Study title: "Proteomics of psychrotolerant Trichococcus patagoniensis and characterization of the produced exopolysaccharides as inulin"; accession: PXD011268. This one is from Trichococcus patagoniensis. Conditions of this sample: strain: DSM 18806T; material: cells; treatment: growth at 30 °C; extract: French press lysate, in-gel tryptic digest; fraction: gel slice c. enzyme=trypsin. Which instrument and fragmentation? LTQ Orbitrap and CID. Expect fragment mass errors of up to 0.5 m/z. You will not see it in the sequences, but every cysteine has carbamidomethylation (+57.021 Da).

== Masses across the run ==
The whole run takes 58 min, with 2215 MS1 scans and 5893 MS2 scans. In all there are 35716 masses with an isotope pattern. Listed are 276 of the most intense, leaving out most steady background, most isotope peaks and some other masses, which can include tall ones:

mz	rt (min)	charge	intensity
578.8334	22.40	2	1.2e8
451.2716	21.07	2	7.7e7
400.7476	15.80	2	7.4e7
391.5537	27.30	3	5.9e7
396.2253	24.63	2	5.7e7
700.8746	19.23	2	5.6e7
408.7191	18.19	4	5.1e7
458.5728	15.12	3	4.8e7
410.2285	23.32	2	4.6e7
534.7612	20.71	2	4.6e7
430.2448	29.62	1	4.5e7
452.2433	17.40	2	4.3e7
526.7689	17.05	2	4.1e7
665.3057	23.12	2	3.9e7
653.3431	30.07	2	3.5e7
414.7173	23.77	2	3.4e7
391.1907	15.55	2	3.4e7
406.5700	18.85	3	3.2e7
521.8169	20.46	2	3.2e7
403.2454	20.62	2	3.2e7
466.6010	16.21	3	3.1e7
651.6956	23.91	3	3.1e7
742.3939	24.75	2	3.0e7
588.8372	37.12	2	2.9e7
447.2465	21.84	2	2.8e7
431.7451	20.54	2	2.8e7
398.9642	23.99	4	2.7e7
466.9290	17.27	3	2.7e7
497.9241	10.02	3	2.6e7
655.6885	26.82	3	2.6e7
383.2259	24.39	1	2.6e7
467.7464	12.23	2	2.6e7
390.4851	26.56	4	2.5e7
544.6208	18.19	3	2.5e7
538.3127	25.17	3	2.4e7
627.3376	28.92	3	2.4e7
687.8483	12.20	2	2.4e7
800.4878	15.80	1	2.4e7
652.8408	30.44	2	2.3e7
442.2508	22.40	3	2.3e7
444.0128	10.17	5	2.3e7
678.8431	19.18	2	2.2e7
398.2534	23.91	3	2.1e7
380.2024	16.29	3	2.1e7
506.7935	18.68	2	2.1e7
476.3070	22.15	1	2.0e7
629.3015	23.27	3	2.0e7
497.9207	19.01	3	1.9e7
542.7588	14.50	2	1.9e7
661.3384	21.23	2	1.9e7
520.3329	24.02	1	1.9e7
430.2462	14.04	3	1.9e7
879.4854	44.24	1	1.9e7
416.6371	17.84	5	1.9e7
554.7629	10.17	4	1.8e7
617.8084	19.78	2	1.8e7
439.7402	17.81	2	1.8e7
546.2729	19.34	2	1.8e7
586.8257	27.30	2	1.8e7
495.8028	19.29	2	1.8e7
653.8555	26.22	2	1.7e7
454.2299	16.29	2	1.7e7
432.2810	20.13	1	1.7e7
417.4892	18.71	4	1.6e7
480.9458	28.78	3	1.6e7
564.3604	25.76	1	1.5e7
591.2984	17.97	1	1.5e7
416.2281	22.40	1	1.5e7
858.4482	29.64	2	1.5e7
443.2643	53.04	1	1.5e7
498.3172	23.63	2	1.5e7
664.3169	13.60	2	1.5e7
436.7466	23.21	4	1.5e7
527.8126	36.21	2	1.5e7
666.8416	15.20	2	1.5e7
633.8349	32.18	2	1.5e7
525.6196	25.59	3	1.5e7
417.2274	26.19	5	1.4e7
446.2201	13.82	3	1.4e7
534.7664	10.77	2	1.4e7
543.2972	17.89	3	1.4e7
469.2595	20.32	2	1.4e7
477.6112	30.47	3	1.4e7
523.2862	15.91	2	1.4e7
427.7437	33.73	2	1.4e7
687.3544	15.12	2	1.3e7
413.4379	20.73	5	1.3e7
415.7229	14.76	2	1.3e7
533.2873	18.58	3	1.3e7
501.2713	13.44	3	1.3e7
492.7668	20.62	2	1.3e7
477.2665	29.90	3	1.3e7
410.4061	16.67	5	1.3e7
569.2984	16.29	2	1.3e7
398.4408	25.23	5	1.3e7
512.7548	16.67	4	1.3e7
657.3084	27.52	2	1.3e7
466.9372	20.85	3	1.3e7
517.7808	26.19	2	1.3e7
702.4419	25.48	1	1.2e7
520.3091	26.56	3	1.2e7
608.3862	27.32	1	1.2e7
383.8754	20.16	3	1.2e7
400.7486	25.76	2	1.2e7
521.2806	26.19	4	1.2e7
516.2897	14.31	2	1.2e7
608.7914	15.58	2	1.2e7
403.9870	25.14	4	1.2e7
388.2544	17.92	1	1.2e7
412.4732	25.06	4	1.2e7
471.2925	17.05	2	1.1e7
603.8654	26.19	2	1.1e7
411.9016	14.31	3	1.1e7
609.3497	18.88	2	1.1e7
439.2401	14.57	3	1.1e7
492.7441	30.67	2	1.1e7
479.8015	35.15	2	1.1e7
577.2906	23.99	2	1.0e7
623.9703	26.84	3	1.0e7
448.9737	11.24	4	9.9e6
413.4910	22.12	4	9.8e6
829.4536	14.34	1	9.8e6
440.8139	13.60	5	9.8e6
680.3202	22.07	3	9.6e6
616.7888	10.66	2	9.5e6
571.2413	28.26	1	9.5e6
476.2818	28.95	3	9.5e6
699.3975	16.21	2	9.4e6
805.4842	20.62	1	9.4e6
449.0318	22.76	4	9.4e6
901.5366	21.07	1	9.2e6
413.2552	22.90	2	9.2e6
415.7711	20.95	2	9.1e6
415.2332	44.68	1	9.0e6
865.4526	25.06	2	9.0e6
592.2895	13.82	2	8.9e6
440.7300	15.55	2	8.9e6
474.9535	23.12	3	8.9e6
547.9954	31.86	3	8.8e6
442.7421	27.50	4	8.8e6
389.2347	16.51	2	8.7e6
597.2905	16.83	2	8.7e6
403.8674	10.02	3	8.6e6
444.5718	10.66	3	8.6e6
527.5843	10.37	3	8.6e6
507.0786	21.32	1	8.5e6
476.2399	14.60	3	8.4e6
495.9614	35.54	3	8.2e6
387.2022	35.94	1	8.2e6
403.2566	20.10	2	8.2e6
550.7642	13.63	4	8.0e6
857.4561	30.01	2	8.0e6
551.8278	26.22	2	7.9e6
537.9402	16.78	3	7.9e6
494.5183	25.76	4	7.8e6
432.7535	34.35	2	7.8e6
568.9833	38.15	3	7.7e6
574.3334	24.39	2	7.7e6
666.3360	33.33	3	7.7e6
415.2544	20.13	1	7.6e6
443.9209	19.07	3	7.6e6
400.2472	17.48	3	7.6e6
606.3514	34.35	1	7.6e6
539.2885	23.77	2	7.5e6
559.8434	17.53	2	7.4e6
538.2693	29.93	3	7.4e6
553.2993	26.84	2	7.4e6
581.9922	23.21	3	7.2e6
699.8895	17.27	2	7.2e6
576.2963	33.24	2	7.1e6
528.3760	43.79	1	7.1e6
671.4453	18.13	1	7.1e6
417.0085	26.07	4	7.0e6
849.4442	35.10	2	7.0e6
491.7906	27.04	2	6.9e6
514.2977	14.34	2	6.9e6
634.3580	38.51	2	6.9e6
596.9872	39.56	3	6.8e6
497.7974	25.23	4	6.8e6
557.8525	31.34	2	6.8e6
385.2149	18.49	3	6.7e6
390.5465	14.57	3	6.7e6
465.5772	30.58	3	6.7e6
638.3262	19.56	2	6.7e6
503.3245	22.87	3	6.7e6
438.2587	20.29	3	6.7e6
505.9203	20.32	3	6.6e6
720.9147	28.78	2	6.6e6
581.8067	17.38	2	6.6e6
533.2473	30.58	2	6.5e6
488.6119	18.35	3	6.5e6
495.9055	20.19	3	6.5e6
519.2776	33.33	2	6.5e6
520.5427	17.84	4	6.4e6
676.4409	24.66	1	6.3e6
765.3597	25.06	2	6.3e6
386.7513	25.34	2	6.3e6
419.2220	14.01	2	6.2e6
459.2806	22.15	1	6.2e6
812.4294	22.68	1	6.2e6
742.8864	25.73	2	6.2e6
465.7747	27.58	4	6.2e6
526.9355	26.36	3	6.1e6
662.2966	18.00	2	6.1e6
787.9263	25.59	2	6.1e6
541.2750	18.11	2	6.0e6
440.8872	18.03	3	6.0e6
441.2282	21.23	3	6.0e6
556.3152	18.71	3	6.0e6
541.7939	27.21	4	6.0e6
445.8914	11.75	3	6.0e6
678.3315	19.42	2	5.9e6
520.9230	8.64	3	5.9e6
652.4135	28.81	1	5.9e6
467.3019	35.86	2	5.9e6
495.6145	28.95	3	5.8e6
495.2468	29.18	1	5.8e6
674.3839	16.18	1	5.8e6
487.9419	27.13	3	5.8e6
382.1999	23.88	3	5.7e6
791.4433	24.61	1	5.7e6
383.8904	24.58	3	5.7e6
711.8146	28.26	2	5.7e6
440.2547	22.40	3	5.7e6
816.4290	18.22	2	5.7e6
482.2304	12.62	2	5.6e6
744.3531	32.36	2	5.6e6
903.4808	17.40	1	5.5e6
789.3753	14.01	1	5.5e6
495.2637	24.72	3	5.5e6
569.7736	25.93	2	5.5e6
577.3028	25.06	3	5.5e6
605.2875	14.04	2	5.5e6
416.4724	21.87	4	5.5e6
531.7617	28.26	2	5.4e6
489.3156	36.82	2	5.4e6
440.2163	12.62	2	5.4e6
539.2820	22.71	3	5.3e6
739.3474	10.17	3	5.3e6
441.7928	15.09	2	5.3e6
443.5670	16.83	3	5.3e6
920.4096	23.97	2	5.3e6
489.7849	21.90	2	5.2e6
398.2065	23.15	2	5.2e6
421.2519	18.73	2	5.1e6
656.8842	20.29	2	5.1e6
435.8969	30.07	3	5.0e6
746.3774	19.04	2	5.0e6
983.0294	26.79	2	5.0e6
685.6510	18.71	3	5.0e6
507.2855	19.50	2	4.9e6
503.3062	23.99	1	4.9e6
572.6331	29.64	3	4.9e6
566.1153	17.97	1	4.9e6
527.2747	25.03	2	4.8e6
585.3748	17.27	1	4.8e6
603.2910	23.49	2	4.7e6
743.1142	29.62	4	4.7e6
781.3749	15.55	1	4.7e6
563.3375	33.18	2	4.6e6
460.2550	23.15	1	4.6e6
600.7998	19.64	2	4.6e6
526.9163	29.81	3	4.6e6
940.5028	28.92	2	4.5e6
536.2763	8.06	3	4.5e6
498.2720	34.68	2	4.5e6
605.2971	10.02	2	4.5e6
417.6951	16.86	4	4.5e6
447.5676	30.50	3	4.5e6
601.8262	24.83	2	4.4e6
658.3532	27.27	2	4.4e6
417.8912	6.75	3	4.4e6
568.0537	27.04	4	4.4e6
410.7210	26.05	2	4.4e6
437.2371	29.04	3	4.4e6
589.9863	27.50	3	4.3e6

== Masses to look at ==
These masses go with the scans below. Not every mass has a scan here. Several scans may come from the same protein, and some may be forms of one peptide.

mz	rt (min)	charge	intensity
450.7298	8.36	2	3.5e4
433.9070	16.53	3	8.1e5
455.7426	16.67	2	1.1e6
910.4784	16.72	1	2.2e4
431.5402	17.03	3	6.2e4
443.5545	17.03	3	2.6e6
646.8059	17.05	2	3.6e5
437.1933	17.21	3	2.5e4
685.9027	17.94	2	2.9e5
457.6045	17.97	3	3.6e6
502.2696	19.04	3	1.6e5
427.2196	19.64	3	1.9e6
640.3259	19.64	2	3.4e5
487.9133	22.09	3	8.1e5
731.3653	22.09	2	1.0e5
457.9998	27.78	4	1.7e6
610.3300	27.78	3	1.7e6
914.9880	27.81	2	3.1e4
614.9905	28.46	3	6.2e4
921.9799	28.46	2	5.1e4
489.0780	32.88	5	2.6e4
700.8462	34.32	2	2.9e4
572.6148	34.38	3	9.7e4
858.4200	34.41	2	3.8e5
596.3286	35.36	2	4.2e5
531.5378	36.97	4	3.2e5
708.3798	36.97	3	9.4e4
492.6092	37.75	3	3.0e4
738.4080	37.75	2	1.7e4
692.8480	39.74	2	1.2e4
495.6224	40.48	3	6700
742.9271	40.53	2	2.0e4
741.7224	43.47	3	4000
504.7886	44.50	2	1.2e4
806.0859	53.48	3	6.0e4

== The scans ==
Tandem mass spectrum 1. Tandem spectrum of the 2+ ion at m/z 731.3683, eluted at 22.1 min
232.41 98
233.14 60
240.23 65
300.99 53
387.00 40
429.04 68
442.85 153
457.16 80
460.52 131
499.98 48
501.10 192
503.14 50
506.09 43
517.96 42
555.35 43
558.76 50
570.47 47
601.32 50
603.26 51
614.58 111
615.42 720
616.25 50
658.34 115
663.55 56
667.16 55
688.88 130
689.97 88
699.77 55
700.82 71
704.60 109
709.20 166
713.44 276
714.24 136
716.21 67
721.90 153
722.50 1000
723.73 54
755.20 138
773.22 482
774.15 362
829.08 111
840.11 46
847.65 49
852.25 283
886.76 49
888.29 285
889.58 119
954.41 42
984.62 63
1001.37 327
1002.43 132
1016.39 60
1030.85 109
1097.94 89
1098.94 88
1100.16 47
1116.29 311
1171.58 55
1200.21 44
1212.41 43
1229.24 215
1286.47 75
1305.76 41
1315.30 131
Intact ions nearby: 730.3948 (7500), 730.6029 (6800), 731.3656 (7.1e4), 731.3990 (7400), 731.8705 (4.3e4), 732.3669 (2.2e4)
Ion assignments:
442.85  b4-H2O
499.98  y4-H2O
501.10  y4-NH3 or y9^2+
517.96  y4
558.76  y10^2+
615.42  y11^2+ or y5
658.34  b12^2+
688.88  b6
716.21  y6
722.50  parent-H2O^2+
755.20  y7-H2O
773.22  y7
829.08  b8-H2O
888.29  y8
1001.37  y9
1002.43  y9 isotope
1116.29  y10
1212.41  y11-NH3
1229.24  y11
1315.30  b12
Shortlist:
- TMIDLDGTPNKEK	0.99
From: Enolase (eno, A0A2T5IN80)

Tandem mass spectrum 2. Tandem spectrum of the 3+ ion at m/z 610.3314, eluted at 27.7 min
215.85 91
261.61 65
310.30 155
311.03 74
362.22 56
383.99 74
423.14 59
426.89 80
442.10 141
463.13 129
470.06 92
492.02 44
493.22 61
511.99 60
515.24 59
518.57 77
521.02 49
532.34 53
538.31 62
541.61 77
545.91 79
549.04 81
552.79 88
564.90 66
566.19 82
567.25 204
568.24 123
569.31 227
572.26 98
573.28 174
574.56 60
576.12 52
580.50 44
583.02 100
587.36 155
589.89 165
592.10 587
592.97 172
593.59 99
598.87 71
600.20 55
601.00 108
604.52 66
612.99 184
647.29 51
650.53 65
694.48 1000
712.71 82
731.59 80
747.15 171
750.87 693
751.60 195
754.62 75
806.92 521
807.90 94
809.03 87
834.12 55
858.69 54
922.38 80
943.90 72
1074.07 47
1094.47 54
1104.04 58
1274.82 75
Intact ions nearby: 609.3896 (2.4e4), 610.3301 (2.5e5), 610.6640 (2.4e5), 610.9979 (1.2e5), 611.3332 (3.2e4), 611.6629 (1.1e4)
Ion assignments:
215.85  b3
311.03  b4-H2O
442.10  b5
463.13  y11^3+
521.02  y4
541.61  b10^2+
569.31  y9^2+
572.26  y14^3+
612.99  y10^2+
694.48  y11^2+
747.15  y6
750.87  y12^2+
Shortlist:
- GGTILYSARYPEFAKR	0.99
From: ATP-dependent 6-phosphofructokinase (pfkA, A0A2T5ILH8)

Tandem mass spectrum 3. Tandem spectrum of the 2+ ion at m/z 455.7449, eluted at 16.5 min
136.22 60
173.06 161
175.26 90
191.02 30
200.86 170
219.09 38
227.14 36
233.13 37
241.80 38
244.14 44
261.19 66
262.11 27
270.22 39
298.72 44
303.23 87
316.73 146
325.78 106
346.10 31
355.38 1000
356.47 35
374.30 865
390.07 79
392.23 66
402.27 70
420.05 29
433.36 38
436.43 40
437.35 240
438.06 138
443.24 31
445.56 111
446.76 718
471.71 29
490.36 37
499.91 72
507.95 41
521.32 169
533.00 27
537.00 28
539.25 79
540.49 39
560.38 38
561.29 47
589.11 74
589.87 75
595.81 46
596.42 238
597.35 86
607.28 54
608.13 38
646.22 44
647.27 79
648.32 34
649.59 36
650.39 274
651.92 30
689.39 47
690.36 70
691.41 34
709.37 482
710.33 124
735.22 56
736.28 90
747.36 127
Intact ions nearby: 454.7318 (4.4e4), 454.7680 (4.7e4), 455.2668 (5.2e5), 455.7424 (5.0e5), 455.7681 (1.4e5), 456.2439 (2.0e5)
Ion assignments:
175.26  y1
233.13  a2
303.23  y2
316.73  y5-H2O^2+
325.78  y5^2+
374.30  y3
390.07  b3
446.76  parent-H2O^2+
521.32  y4
650.39  y5
736.28  b6
747.36  y6
Shortlist:
- YPEFAKR	0.99
From: ATP-dependent 6-phosphofructokinase (pfkA, A0A2T5ILH8)

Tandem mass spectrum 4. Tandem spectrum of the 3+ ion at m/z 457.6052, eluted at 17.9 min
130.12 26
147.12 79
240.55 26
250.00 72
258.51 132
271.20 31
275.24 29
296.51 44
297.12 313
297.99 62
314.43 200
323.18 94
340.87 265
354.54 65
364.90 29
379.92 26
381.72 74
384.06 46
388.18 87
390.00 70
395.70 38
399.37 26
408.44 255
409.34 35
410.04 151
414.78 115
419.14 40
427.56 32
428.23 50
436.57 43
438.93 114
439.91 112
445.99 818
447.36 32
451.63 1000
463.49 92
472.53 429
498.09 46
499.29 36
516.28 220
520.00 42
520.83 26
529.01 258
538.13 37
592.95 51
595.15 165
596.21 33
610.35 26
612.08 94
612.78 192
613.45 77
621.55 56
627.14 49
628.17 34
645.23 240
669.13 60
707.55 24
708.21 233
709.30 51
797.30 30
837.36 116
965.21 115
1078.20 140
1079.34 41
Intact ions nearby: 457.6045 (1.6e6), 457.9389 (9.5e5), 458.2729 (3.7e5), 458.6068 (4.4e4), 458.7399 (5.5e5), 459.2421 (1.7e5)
Ion assignments:
147.12  y1
258.51  y4^2+
275.24  y2
297.12  b3-H2O
323.18  y5^2+
379.92  y6^2+
388.18  y3
408.44  y7^2+
410.04  b4-H2O
414.78  y11^3+
451.63  parent-H2O^3+
463.49  y8-H2O^2+
472.53  y8^2+
516.28  y4
529.01  y9^2+
538.13  b5-H2O
592.95  y10^2+
595.15  b6-H2O
596.21  b6-H2O isotope
621.55  y11^2+
645.23  y5
837.36  b8-H2O
Shortlist:
- EGQLKGIEQLKK	0.99
From: ATP-dependent 6-phosphofructokinase (pfkA, A0A2T5ILH8)

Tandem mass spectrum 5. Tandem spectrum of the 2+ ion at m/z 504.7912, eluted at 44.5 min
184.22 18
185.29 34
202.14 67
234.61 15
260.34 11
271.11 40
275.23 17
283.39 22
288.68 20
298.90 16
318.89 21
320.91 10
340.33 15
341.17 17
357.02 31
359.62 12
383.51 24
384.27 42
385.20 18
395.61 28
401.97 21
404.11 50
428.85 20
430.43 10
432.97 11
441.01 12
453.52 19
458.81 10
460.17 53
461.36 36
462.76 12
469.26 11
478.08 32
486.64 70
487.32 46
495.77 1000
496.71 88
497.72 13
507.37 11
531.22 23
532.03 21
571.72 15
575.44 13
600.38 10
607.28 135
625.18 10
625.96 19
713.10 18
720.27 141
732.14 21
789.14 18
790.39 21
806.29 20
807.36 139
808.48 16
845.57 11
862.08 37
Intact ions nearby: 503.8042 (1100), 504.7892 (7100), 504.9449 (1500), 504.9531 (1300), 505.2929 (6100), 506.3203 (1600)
Ion assignments:
271.11  b3-H2O
401.97  b4
404.11  y7^2+
460.17  y4
495.77  parent-H2O^2+
531.22  b5-H2O
607.28  y5
720.27  y6
790.39  y7-NH3
807.36  y7
808.48  y7 isotope
Shortlist:
- SNSIFSLLK	0.99
From: tRNA 2-selenouridine synthase (C8U37_1248, A0A2T5IBA4)

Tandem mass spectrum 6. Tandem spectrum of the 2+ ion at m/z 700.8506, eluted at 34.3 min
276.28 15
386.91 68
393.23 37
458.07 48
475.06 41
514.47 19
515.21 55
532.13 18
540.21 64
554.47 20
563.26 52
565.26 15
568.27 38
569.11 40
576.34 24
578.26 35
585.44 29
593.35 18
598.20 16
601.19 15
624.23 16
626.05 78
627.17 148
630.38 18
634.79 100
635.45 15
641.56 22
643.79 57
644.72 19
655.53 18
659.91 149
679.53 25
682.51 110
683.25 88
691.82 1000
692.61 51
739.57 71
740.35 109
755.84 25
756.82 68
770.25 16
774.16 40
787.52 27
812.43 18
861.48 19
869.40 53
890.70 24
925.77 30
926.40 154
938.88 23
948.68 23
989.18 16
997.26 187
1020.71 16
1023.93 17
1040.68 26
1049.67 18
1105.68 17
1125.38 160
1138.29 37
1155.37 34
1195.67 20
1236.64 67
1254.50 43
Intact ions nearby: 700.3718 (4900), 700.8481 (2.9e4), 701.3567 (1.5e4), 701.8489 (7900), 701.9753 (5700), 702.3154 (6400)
Ion assignments:
386.91  b3-NH3
393.23  y3
458.07  b4-NH3
475.06  b4
515.21  b5-NH3
540.21  y4
563.26  y10^2+
627.17  y5
691.82  parent-H2O^2+
740.35  y6
774.16  b7
869.40  y7
926.40  y8
997.26  y9
1125.38  y10
1138.29  b10-NH3
1155.37  b10
1236.64  b11-H2O
Shortlist:
- QFQAGELSFM[Oxidation]VK	0.99
From: Putative NBD/HSP70 family sugar kinase (C8U37_11286, A0A2T5IJ11)

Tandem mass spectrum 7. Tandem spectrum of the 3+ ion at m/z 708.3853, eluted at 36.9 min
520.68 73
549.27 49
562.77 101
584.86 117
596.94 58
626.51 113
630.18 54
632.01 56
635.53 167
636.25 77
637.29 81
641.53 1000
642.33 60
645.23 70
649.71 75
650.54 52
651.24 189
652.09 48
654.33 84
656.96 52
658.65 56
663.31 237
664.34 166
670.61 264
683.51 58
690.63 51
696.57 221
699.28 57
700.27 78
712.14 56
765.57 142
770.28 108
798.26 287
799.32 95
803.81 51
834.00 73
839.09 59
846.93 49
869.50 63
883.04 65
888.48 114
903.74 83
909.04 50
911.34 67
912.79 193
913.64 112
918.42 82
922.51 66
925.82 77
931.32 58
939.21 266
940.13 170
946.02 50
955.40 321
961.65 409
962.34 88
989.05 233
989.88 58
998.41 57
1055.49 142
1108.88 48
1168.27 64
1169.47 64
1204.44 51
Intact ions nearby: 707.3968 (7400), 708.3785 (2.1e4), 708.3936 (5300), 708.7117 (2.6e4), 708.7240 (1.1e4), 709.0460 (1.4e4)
Ion assignments:
584.86  y11^2+
641.53  y18^3+
651.24  y6
652.09  y6 isotope
654.33  b14-H2O^2+
663.31  b14^2+
670.61  y19^3+
700.27  b8
765.57  b16^2+
770.28  y14^2+
798.26  y7
799.32  y7 isotope
834.00  y15^2+
846.93  b17^2+
869.50  y16^2+
911.34  y8
912.79  y17^2+
955.40  b10
961.65  y18^2+
989.05  b20^2+
998.41  y9
1055.49  y10
Shortlist:
- GGSPSAKDRVLGSIFGYNAVK	0.99
From: ATP-dependent 6-phosphofructokinase (pfkA, A0A2T5ILH8)

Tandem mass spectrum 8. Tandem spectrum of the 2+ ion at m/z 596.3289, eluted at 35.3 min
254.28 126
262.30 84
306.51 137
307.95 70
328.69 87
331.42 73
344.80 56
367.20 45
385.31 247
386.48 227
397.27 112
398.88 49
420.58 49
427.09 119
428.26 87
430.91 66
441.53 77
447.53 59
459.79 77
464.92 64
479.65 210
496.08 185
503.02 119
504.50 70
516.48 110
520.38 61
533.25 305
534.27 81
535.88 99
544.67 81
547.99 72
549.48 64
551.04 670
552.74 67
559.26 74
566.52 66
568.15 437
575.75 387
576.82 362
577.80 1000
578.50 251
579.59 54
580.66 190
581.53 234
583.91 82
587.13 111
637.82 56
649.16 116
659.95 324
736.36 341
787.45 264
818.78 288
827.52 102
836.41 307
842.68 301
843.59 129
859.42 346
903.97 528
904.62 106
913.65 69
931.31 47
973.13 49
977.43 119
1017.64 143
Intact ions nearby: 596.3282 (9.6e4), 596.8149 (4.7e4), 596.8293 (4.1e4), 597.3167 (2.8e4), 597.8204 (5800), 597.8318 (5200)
Ion assignments: no assignments
Shortlist: unidentified

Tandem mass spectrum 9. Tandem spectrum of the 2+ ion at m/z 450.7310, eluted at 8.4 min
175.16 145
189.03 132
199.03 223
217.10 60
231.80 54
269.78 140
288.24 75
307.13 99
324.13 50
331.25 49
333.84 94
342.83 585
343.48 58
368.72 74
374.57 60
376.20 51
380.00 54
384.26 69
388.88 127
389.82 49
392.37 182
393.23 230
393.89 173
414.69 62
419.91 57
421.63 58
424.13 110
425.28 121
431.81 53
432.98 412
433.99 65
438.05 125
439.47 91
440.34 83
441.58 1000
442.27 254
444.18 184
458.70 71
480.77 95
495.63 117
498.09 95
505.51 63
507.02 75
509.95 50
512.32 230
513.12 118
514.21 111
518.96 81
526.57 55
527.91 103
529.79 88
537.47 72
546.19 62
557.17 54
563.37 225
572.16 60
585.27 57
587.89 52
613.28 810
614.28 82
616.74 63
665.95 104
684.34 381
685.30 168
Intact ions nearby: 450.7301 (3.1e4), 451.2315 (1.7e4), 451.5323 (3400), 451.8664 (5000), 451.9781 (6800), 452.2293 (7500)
Ion assignments:
175.16  y1
189.03  a2
199.03  b2-H2O
217.10  b2
288.24  y2
307.13  y5^2+ or b6^2+
342.83  y6^2+
393.23  y7^2+
425.28  y3
441.58  parent-H2O^2+
512.32  y4
585.27  a6
613.28  y5 or b6
684.34  y6
685.30  y6 isotope
Shortlist:
- DTATSHIR	0.99
From: ATP-dependent 6-phosphofructokinase (pfkA, A0A2T5ILH8)

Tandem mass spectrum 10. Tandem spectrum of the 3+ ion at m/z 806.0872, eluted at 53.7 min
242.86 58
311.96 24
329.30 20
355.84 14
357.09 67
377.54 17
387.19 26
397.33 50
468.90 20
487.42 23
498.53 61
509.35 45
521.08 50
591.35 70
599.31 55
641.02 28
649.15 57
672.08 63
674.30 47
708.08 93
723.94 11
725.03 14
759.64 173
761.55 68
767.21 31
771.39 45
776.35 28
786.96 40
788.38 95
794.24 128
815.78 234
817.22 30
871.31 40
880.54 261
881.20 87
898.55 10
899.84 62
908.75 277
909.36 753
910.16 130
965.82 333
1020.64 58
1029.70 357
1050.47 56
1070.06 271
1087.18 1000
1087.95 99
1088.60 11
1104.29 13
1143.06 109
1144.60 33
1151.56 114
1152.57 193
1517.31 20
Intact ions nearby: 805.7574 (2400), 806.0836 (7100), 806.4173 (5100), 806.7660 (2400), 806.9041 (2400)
Ion assignments:
674.30  b12^2+
880.54  y15^2+ or b8-H2O
899.84  y7
909.36  y16^2+
965.82  y17^2+
1029.70  y18^2+
1087.18  y19^2+
1143.06  y20-H2O^2+
1151.56  y20^2+
Shortlist:
- IEDQLGELAVYDGLKSFYNLK picked at isotope +1	0.90
From: Enolase (eno, A0A2T5IN80)

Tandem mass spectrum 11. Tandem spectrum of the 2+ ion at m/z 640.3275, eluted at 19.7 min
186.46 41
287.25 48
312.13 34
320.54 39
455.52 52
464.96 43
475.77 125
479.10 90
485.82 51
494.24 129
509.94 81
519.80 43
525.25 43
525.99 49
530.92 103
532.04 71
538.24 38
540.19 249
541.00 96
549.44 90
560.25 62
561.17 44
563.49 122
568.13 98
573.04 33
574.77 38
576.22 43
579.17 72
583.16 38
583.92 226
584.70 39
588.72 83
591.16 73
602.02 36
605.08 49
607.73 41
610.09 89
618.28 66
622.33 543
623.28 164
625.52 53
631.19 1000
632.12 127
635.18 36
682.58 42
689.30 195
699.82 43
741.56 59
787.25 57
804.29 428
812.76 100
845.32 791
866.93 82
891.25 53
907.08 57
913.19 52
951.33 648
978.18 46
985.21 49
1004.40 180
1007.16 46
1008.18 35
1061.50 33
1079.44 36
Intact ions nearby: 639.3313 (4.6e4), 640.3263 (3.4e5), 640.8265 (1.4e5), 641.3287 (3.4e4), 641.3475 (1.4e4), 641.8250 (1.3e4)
Ion assignments:
312.13  b3-NH3
540.19  y8^2+
560.25  y4
583.92  y9^2+
591.16  b5
631.19  parent-H2O^2+
689.30  y5
787.25  y6-NH3
804.29  y6
951.33  y7
1004.40  b8
1061.50  y8-H2O
1079.44  y8
Shortlist:
- LSKFDEFHTR	0.99
From: ATP-dependent 6-phosphofructokinase (pfkA, A0A2T5ILH8)

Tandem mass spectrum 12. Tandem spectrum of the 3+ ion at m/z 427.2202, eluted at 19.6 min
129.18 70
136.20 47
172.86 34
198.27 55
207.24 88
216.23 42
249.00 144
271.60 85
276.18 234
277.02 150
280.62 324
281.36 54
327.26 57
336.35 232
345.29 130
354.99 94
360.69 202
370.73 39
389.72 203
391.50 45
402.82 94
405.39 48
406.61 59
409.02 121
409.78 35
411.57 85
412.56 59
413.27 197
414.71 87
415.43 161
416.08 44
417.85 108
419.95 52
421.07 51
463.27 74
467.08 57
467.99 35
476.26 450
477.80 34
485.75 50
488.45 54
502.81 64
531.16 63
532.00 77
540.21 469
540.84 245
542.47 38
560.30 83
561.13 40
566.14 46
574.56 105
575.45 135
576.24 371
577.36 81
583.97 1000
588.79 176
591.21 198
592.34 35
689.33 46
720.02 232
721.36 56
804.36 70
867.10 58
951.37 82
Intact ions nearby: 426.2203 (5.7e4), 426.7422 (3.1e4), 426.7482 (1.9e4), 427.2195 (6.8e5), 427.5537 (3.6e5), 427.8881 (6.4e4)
The same neutral mass as scan 11, at another charge and at about the same time. The peaks in common include that scan's b5, y4, y5, y6, y7, y8^2+ and y9^2+.
Ion assignments:
207.24  y3^2+
276.18  y2
280.62  y4^2+
336.35  y5-H2O^2+
345.29  y5^2+
360.69  b6^2+ or y8^3+
389.72  y9^3+
402.82  y6^2+
413.27  y3
476.26  b4 or y7^2+
502.81  b8^2+
540.21  y8^2+
560.30  y4
561.13  y4 isotope
583.97  y9^2+
591.21  b5
592.34  b5 isotope
689.33  y5
804.36  y6
951.37  y7
Shortlist:
- LSKFDEFHTR	0.99
From: ATP-dependent 6-phosphofructokinase (pfkA, A0A2T5ILH8)

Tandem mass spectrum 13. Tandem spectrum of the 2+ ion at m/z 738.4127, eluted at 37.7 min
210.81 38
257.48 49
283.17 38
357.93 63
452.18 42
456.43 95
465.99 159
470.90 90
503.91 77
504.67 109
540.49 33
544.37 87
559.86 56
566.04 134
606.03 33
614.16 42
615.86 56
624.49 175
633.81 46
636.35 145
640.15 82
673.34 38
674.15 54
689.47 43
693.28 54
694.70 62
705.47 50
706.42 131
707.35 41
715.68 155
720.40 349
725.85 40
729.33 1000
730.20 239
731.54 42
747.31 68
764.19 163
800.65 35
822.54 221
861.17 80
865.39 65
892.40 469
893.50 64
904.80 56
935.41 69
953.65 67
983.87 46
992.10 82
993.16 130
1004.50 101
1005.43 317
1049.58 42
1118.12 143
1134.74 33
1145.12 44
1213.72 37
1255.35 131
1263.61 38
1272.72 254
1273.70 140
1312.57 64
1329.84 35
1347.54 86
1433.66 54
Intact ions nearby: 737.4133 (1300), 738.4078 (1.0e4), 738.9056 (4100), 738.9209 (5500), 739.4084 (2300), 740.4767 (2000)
Ion assignments:
357.93  b3
465.99  y4
470.90  b4
559.86  y10^2+
566.04  b5-H2O
624.49  y11^2+
636.35  y6
729.33  parent-H2O^2+
747.31  y7-NH3
764.19  y7
822.54  b7-H2O
892.40  y8
893.50  y8 isotope
935.41  b8-H2O
1005.43  y9
1255.35  b11-NH3
1272.72  b11
1273.70  b11 isotope
1312.57  b12-NH3
Shortlist:
- EVELIKQLGFDGK	0.99
From: Citrate lyase subunit beta (C8U37_103109, A0A2T5IPH3)

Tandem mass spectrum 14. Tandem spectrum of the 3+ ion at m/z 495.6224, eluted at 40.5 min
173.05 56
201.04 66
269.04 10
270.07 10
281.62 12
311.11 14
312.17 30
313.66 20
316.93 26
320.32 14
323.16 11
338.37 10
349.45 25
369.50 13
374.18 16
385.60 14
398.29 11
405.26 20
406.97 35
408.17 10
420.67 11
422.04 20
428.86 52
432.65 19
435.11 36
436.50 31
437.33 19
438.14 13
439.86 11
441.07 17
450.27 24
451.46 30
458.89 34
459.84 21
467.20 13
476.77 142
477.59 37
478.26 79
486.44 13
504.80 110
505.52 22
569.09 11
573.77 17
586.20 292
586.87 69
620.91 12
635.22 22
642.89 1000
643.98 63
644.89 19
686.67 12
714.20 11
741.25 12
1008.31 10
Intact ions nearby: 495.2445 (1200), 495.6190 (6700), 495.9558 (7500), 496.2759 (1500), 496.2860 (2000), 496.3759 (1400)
Ion assignments:
173.05  a2
201.04  b2
458.89  b9^2+
476.77  y9^2+
504.80  y10^2+
586.20  y11^2+
642.89  y12^2+
Shortlist:
- SLLYGGVILHDIGK	0.99
From: 3'-5' exoribonuclease (C8U37_10135, A0A2T5IQV4)

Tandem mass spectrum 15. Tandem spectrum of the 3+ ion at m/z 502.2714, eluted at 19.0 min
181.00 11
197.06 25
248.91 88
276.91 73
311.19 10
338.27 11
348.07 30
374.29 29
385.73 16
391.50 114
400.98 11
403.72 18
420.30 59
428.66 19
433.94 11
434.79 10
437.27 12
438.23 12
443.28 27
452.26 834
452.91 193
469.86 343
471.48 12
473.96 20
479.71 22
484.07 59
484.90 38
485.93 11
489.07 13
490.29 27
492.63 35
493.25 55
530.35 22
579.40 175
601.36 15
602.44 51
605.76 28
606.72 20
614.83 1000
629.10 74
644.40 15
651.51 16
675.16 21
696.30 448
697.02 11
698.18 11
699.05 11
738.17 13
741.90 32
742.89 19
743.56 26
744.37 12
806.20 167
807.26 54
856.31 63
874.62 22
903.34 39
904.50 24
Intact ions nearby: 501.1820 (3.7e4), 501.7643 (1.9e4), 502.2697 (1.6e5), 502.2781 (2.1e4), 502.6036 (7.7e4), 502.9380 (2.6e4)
Ion assignments:
248.91  a2
348.07  b3
443.28  y4-NH3
579.40  y10^2+
614.83  y11^2+
675.16  b6
696.30  y12^2+
Shortlist:
- IYAPTEKEIQNAK	0.99
From: Citrate lyase subunit beta (C8U37_103109, A0A2T5IPH3)

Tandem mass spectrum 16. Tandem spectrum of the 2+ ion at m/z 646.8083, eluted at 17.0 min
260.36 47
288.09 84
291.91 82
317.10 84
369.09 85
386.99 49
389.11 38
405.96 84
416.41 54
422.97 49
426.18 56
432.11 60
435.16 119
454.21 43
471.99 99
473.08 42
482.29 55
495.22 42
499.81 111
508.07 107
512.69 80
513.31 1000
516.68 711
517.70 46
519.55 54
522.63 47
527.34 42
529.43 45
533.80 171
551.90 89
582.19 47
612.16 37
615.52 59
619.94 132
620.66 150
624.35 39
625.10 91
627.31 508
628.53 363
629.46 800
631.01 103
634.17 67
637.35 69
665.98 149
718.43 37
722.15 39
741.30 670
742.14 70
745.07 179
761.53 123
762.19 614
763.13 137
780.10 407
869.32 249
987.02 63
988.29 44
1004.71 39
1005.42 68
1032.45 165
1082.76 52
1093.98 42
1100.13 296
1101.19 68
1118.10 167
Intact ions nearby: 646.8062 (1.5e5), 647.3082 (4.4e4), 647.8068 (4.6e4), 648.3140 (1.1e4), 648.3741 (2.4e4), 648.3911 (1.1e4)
Ion assignments:
288.09  y2
405.96  b3-H2O
435.16  y7^2+
495.22  y4-H2O
513.31  y4
516.68  y8^2+
551.90  b4
582.19  y9^2+
627.31  y5
665.98  b5
741.30  y6
742.14  y6 isotope
762.19  b6-H2O
780.10  b6
869.32  y7
988.29  b8-NH3
1005.42  b8
1032.45  y8
Shortlist:
- EMYQNNPQLR	0.99
From: 3'-5' exoribonuclease (C8U37_10135, A0A2T5IQV4)

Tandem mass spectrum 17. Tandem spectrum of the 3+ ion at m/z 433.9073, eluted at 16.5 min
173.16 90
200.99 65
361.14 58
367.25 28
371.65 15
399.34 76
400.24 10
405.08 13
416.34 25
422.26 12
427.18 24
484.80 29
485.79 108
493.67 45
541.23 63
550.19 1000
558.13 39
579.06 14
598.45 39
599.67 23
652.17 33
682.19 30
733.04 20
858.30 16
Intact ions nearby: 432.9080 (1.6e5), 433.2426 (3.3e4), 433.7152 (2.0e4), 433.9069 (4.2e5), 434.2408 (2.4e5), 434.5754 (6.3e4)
Ion assignments:
173.16  a2
200.99  b2
361.14  y6^2+
367.25  y9^3+
484.80  y8-H2O^2+
493.67  y8^2+
550.19  y9^2+
558.13  y5
579.06  b5
858.30  y7
Shortlist:
- TVIQHYPTVNK	0.99
From: 3'-5' exoribonuclease (C8U37_10135, A0A2T5IQV4)

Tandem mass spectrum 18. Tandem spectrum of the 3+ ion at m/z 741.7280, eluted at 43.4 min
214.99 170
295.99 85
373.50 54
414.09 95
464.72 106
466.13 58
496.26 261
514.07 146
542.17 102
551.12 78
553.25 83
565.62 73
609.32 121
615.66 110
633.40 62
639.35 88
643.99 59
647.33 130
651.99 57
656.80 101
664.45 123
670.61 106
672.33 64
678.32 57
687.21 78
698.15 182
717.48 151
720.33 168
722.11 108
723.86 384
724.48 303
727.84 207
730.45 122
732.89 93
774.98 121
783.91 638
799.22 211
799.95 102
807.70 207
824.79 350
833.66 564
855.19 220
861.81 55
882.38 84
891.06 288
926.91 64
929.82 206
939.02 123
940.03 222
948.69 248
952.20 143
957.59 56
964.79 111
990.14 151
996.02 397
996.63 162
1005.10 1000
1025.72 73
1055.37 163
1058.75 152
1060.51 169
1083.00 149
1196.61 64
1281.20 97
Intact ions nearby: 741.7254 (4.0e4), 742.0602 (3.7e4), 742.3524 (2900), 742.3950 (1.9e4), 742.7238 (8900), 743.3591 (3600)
Ion assignments:
214.99  b2
496.26  y4
565.62  b11^2+
609.32  y5
639.35  b6-H2O
643.99  b12^2+
647.33  y12^2+
670.61  y19^3+
672.33  b13^2+
698.15  y13^2+
783.91  y15^2+
824.79  y16-H2O^2+ or y16-NH3^2+
833.66  y16^2+
891.06  y17^2+
948.69  y18^2+
996.02  y19-H2O^2+
1005.10  y19^2+
1055.37  y20^2+
Shortlist:
- LTIDDVGDTISRGGTILYSAR	0.99
From: ATP-dependent 6-phosphofructokinase (pfkA, A0A2T5ILH8)

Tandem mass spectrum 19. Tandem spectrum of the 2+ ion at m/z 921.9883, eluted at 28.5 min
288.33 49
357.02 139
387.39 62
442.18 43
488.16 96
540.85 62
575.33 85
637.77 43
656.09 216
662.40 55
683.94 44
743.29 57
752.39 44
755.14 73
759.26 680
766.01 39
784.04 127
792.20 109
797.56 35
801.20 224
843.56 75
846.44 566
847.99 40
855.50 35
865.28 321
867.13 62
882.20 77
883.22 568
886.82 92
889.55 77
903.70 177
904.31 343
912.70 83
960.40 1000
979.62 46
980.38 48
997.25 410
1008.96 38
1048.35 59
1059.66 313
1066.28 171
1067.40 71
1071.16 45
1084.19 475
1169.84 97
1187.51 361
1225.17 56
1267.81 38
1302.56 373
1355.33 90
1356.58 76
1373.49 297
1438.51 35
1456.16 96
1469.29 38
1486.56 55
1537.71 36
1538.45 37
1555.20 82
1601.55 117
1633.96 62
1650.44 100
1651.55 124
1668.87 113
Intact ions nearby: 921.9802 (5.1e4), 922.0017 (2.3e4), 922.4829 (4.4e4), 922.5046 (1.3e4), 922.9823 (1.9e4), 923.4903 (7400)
Ion assignments:
357.02  b3
442.18  a4
488.16  y4
575.33  y5
656.09  b6
662.40  y6
759.26  y7
784.04  b7
792.20  y15-H2O^2+
801.20  y15^2+
846.44  y8
865.28  y16^2+ or b8-H2O
883.22  b8
912.70  parent-H2O^2+
960.40  y9
980.38  b9-NH3
997.25  b9
1059.66  y10
1066.28  b10-H2O
1084.19  b10
1187.51  y11
1302.56  y12
1355.33  b13
1373.49  y13
1438.51  b14-H2O
1486.56  y14
1537.71  b15-H2O
1538.45  b15-NH3
1601.55  y15
1651.55  b16-NH3
1668.87  b16
Shortlist:
- LQDIADQVNSPSSTVLR	0.99
From: Glycerol operon regulatory protein (C8U37_12139, A0A2T5ICQ7)

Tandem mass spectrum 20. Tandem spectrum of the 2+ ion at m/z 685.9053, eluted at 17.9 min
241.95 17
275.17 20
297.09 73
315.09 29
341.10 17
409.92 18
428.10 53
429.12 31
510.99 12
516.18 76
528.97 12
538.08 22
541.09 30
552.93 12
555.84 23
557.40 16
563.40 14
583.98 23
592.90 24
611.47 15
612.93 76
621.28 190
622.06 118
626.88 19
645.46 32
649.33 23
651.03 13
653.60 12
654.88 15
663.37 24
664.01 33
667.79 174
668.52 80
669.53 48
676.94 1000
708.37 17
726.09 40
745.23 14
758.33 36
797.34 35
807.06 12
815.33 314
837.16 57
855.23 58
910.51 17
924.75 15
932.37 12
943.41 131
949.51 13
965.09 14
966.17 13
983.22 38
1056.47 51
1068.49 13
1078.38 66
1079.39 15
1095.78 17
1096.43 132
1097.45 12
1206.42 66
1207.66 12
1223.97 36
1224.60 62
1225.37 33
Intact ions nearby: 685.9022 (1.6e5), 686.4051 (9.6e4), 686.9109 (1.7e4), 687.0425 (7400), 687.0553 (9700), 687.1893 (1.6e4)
The same neutral mass as scan 4, in a different charge state and at about the same time. Shared peaks include that scan's y2, y4, y10^2+ and y11^2+.
Ion assignments:
275.17  y2
297.09  b3-H2O
315.09  b3
428.10  b4
516.18  y4
538.08  b5-H2O
592.90  y10^2+
621.28  y11^2+
676.94  parent-H2O^2+
758.33  y6
797.34  y7-H2O
815.33  y7
855.23  b8
943.41  y8
983.22  b9
1056.47  y9
1078.38  b10-H2O
1096.43  b10
1097.45  b10 isotope
1206.42  b11-H2O
Shortlist:
- EGQLKGIEQLKK	0.99
From: ATP-dependent 6-phosphofructokinase (pfkA, A0A2T5ILH8)

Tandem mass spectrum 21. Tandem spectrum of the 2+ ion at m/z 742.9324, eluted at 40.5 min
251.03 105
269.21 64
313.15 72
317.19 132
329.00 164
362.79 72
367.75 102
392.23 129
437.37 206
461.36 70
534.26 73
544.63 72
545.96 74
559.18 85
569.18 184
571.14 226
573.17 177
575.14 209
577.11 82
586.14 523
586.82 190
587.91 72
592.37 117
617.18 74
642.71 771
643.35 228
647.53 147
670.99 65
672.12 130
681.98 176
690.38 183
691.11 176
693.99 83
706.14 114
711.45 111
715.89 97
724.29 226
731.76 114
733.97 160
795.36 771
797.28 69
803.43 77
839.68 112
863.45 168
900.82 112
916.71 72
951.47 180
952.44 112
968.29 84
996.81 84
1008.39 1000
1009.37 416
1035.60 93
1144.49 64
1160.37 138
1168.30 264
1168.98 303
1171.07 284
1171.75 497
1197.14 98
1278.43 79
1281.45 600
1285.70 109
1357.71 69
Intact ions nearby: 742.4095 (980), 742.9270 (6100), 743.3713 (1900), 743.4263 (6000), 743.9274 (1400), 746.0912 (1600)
Ion assignments:
317.19  y3
534.26  b5
569.18  y5
573.17  b6-H2O
586.14  y11^2+
642.71  y12^2+
672.12  b7-H2O
690.38  b7
733.97  parent-H2O^2+
795.36  y7
803.43  b8
951.47  y9
952.44  y9 isotope
1008.39  y10
1009.37  y10 isotope
1035.60  b10-H2O
1171.75  y11
1281.45  b12
Shortlist:
- SLLYGGVILHDIGK	0.99
From: 3'-5' exoribonuclease (C8U37_10135, A0A2T5IQV4)

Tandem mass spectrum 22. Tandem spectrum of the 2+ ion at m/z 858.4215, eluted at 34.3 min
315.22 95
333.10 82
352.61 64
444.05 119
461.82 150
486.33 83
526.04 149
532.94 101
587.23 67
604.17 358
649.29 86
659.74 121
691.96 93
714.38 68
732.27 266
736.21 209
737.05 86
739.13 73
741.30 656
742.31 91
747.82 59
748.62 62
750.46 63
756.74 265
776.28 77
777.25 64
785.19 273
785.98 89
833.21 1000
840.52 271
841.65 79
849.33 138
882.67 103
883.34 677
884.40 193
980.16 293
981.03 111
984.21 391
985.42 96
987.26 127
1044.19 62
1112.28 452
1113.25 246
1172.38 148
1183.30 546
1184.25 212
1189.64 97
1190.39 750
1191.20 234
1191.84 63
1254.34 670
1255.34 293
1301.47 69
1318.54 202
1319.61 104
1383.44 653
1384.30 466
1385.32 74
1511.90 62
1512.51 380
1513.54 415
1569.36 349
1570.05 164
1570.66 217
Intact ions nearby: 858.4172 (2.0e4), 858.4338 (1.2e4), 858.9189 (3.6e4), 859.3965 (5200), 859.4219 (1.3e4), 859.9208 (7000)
Ion assignments:
333.10  y3
444.05  y4-H2O
461.82  y4
526.04  b4
532.94  y5
604.17  y6
659.74  y12^2+
732.27  y7 or y13-H2O^2+
736.21  b6
737.05  b6 isotope
741.30  y13^2+
756.74  b13^2+
785.19  b14^2+
833.21  y8
849.33  parent-H2O^2+
883.34  b7
884.40  b7 isotope
980.16  y9
981.03  y9 isotope
984.21  b8
1112.28  b9
1113.25  b9 isotope
1172.38  y11-H2O
1183.30  b10
1184.25  b10 isotope
1190.39  y11
1191.20  y11 isotope
1254.34  b11
1255.34  b11 isotope
1301.47  y12-NH3
1318.54  y12
1319.61  y12 isotope
1383.44  b12
1384.30  b12 isotope
1512.51  b13
1513.54  b13 isotope
1569.36  b14
Shortlist:
- SFYKPLFTQAAEEGQ	0.99
From: 3'-5' exoribonuclease (C8U37_10135, A0A2T5IQV4)

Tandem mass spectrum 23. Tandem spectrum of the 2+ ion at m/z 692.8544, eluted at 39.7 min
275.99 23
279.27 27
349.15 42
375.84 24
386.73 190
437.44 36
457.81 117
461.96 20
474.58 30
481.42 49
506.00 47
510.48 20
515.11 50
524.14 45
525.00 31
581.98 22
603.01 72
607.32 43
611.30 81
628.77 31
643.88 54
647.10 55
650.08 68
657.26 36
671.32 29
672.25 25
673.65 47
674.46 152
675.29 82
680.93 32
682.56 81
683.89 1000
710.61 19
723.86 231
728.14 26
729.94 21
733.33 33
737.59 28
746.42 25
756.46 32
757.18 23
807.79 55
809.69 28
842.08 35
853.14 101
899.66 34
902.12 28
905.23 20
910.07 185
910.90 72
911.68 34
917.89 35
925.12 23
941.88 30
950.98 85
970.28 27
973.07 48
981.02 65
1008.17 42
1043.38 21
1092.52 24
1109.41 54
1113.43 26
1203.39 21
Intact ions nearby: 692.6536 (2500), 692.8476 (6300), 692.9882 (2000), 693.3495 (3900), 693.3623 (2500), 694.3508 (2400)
Compared with scan 6, the neutral mass is about 15.99 Da lighter. Shifted by that mass: scan 6's y4 to 524.14, y5 to 611.30, y7 to 853.14, y8 to 910.07, y10 to 1109.41.
Ion assignments:
275.99  b2
515.11  b5-NH3
524.14  y4
611.30  y5
683.89  parent-H2O^2+
757.18  b7-NH3
853.14  y7
910.07  y8
910.90  y8 isotope
1109.41  y10
Shortlist:
- QFQAGELSFMVK	0.99
From: Putative NBD/HSP70 family sugar kinase (C8U37_11286, A0A2T5IJ11)

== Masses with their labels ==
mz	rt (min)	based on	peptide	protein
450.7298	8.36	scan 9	DTATSHIR	pfkA
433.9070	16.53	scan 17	TVIQHYPTVNK	3'-5' exoribonuclease (A0A2T5IQV4)
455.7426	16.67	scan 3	YPEFAKR	pfkA
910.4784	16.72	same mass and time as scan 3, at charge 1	YPEFAKR	pfkA
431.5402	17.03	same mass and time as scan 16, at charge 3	EMYQNNPQLR	3'-5' exoribonuclease (A0A2T5IQV4)
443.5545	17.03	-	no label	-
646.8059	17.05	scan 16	EMYQNNPQLR	3'-5' exoribonuclease (A0A2T5IQV4)
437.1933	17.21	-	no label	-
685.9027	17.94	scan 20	EGQLKGIEQLKK	pfkA
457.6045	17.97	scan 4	EGQLKGIEQLKK	pfkA
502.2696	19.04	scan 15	IYAPTEKEIQNAK	Citrate lyase subunit beta (A0A2T5IPH3)
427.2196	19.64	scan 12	LSKFDEFHTR	pfkA
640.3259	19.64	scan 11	LSKFDEFHTR	pfkA
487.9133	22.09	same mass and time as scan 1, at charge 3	TMIDLDGTPNKEK	eno
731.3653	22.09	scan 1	TMIDLDGTPNKEK	eno
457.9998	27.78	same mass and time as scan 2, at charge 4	GGTILYSARYPEFAKR	pfkA
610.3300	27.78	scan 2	GGTILYSARYPEFAKR	pfkA
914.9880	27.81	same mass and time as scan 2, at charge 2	GGTILYSARYPEFAKR	pfkA
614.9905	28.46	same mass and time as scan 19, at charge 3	LQDIADQVNSPSSTVLR	Glycerol operon regulatory protein (A0A2T5ICQ7)
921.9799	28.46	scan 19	LQDIADQVNSPSSTVLR	Glycerol operon regulatory protein (A0A2T5ICQ7)
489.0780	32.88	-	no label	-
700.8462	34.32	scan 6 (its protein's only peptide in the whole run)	QFQAGELSFM[Oxidation]VK	Putative NBD/HSP70 family sugar kinase (A0A2T5IJ11) (rests on one peptide)
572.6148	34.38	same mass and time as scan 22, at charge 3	SFYKPLFTQAAEEGQ	3'-5' exoribonuclease (A0A2T5IQV4)
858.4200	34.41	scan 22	SFYKPLFTQAAEEGQ	3'-5' exoribonuclease (A0A2T5IQV4)
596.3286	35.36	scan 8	no label	-
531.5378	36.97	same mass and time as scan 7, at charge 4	GGSPSAKDRVLGSIFGYNAVK	pfkA
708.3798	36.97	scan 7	GGSPSAKDRVLGSIFGYNAVK	pfkA
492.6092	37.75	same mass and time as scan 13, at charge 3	EVELIKQLGFDGK	Citrate lyase subunit beta (A0A2T5IPH3)
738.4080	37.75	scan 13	EVELIKQLGFDGK	Citrate lyase subunit beta (A0A2T5IPH3)
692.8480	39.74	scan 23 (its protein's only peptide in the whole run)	QFQAGELSFMVK	Putative NBD/HSP70 family sugar kinase (A0A2T5IJ11) (rests on one peptide)
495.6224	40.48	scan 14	SLLYGGVILHDIGK	3'-5' exoribonuclease (A0A2T5IQV4)
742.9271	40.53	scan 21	SLLYGGVILHDIGK	3'-5' exoribonuclease (A0A2T5IQV4)
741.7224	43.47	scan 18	LTIDDVGDTISRGGTILYSAR	pfkA
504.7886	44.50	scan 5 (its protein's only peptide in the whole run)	SNSIFSLLK	tRNA 2-selenouridine synthase (A0A2T5IBA4) (rests on one peptide)
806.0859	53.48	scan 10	IEDQLGELAVYDGLKSFYNLK picked at isotope +1	eno

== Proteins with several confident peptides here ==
- Scans 1 and 10: 2 peptides of Enolase (eno, A0A2T5IN80). These scans cover residues 93-105 and 410-430 of its 432 residues.
- Scans 2, 3, 4, 7, 9, 11, 12, 18 and 20: 7 peptides of ATP-dependent 6-phosphofructokinase (pfkA, A0A2T5ILH8). These scans cover residues 52-91, 155-162, 234-243 and 253-273 of its 320 residues.
- Scans 13 and 15: 2 peptides of Citrate lyase subunit beta (C8U37_103109, A0A2T5IPH3). These scans cover residues 207-219 and 233-245 of its 296 residues.
- Scans 14, 16, 17, 21 and 22: 4 peptides of 3'-5' exoribonuclease (C8U37_10135, A0A2T5IQV4). These scans cover residues 74-83, 173-197 and 308-322 of its 322 residues.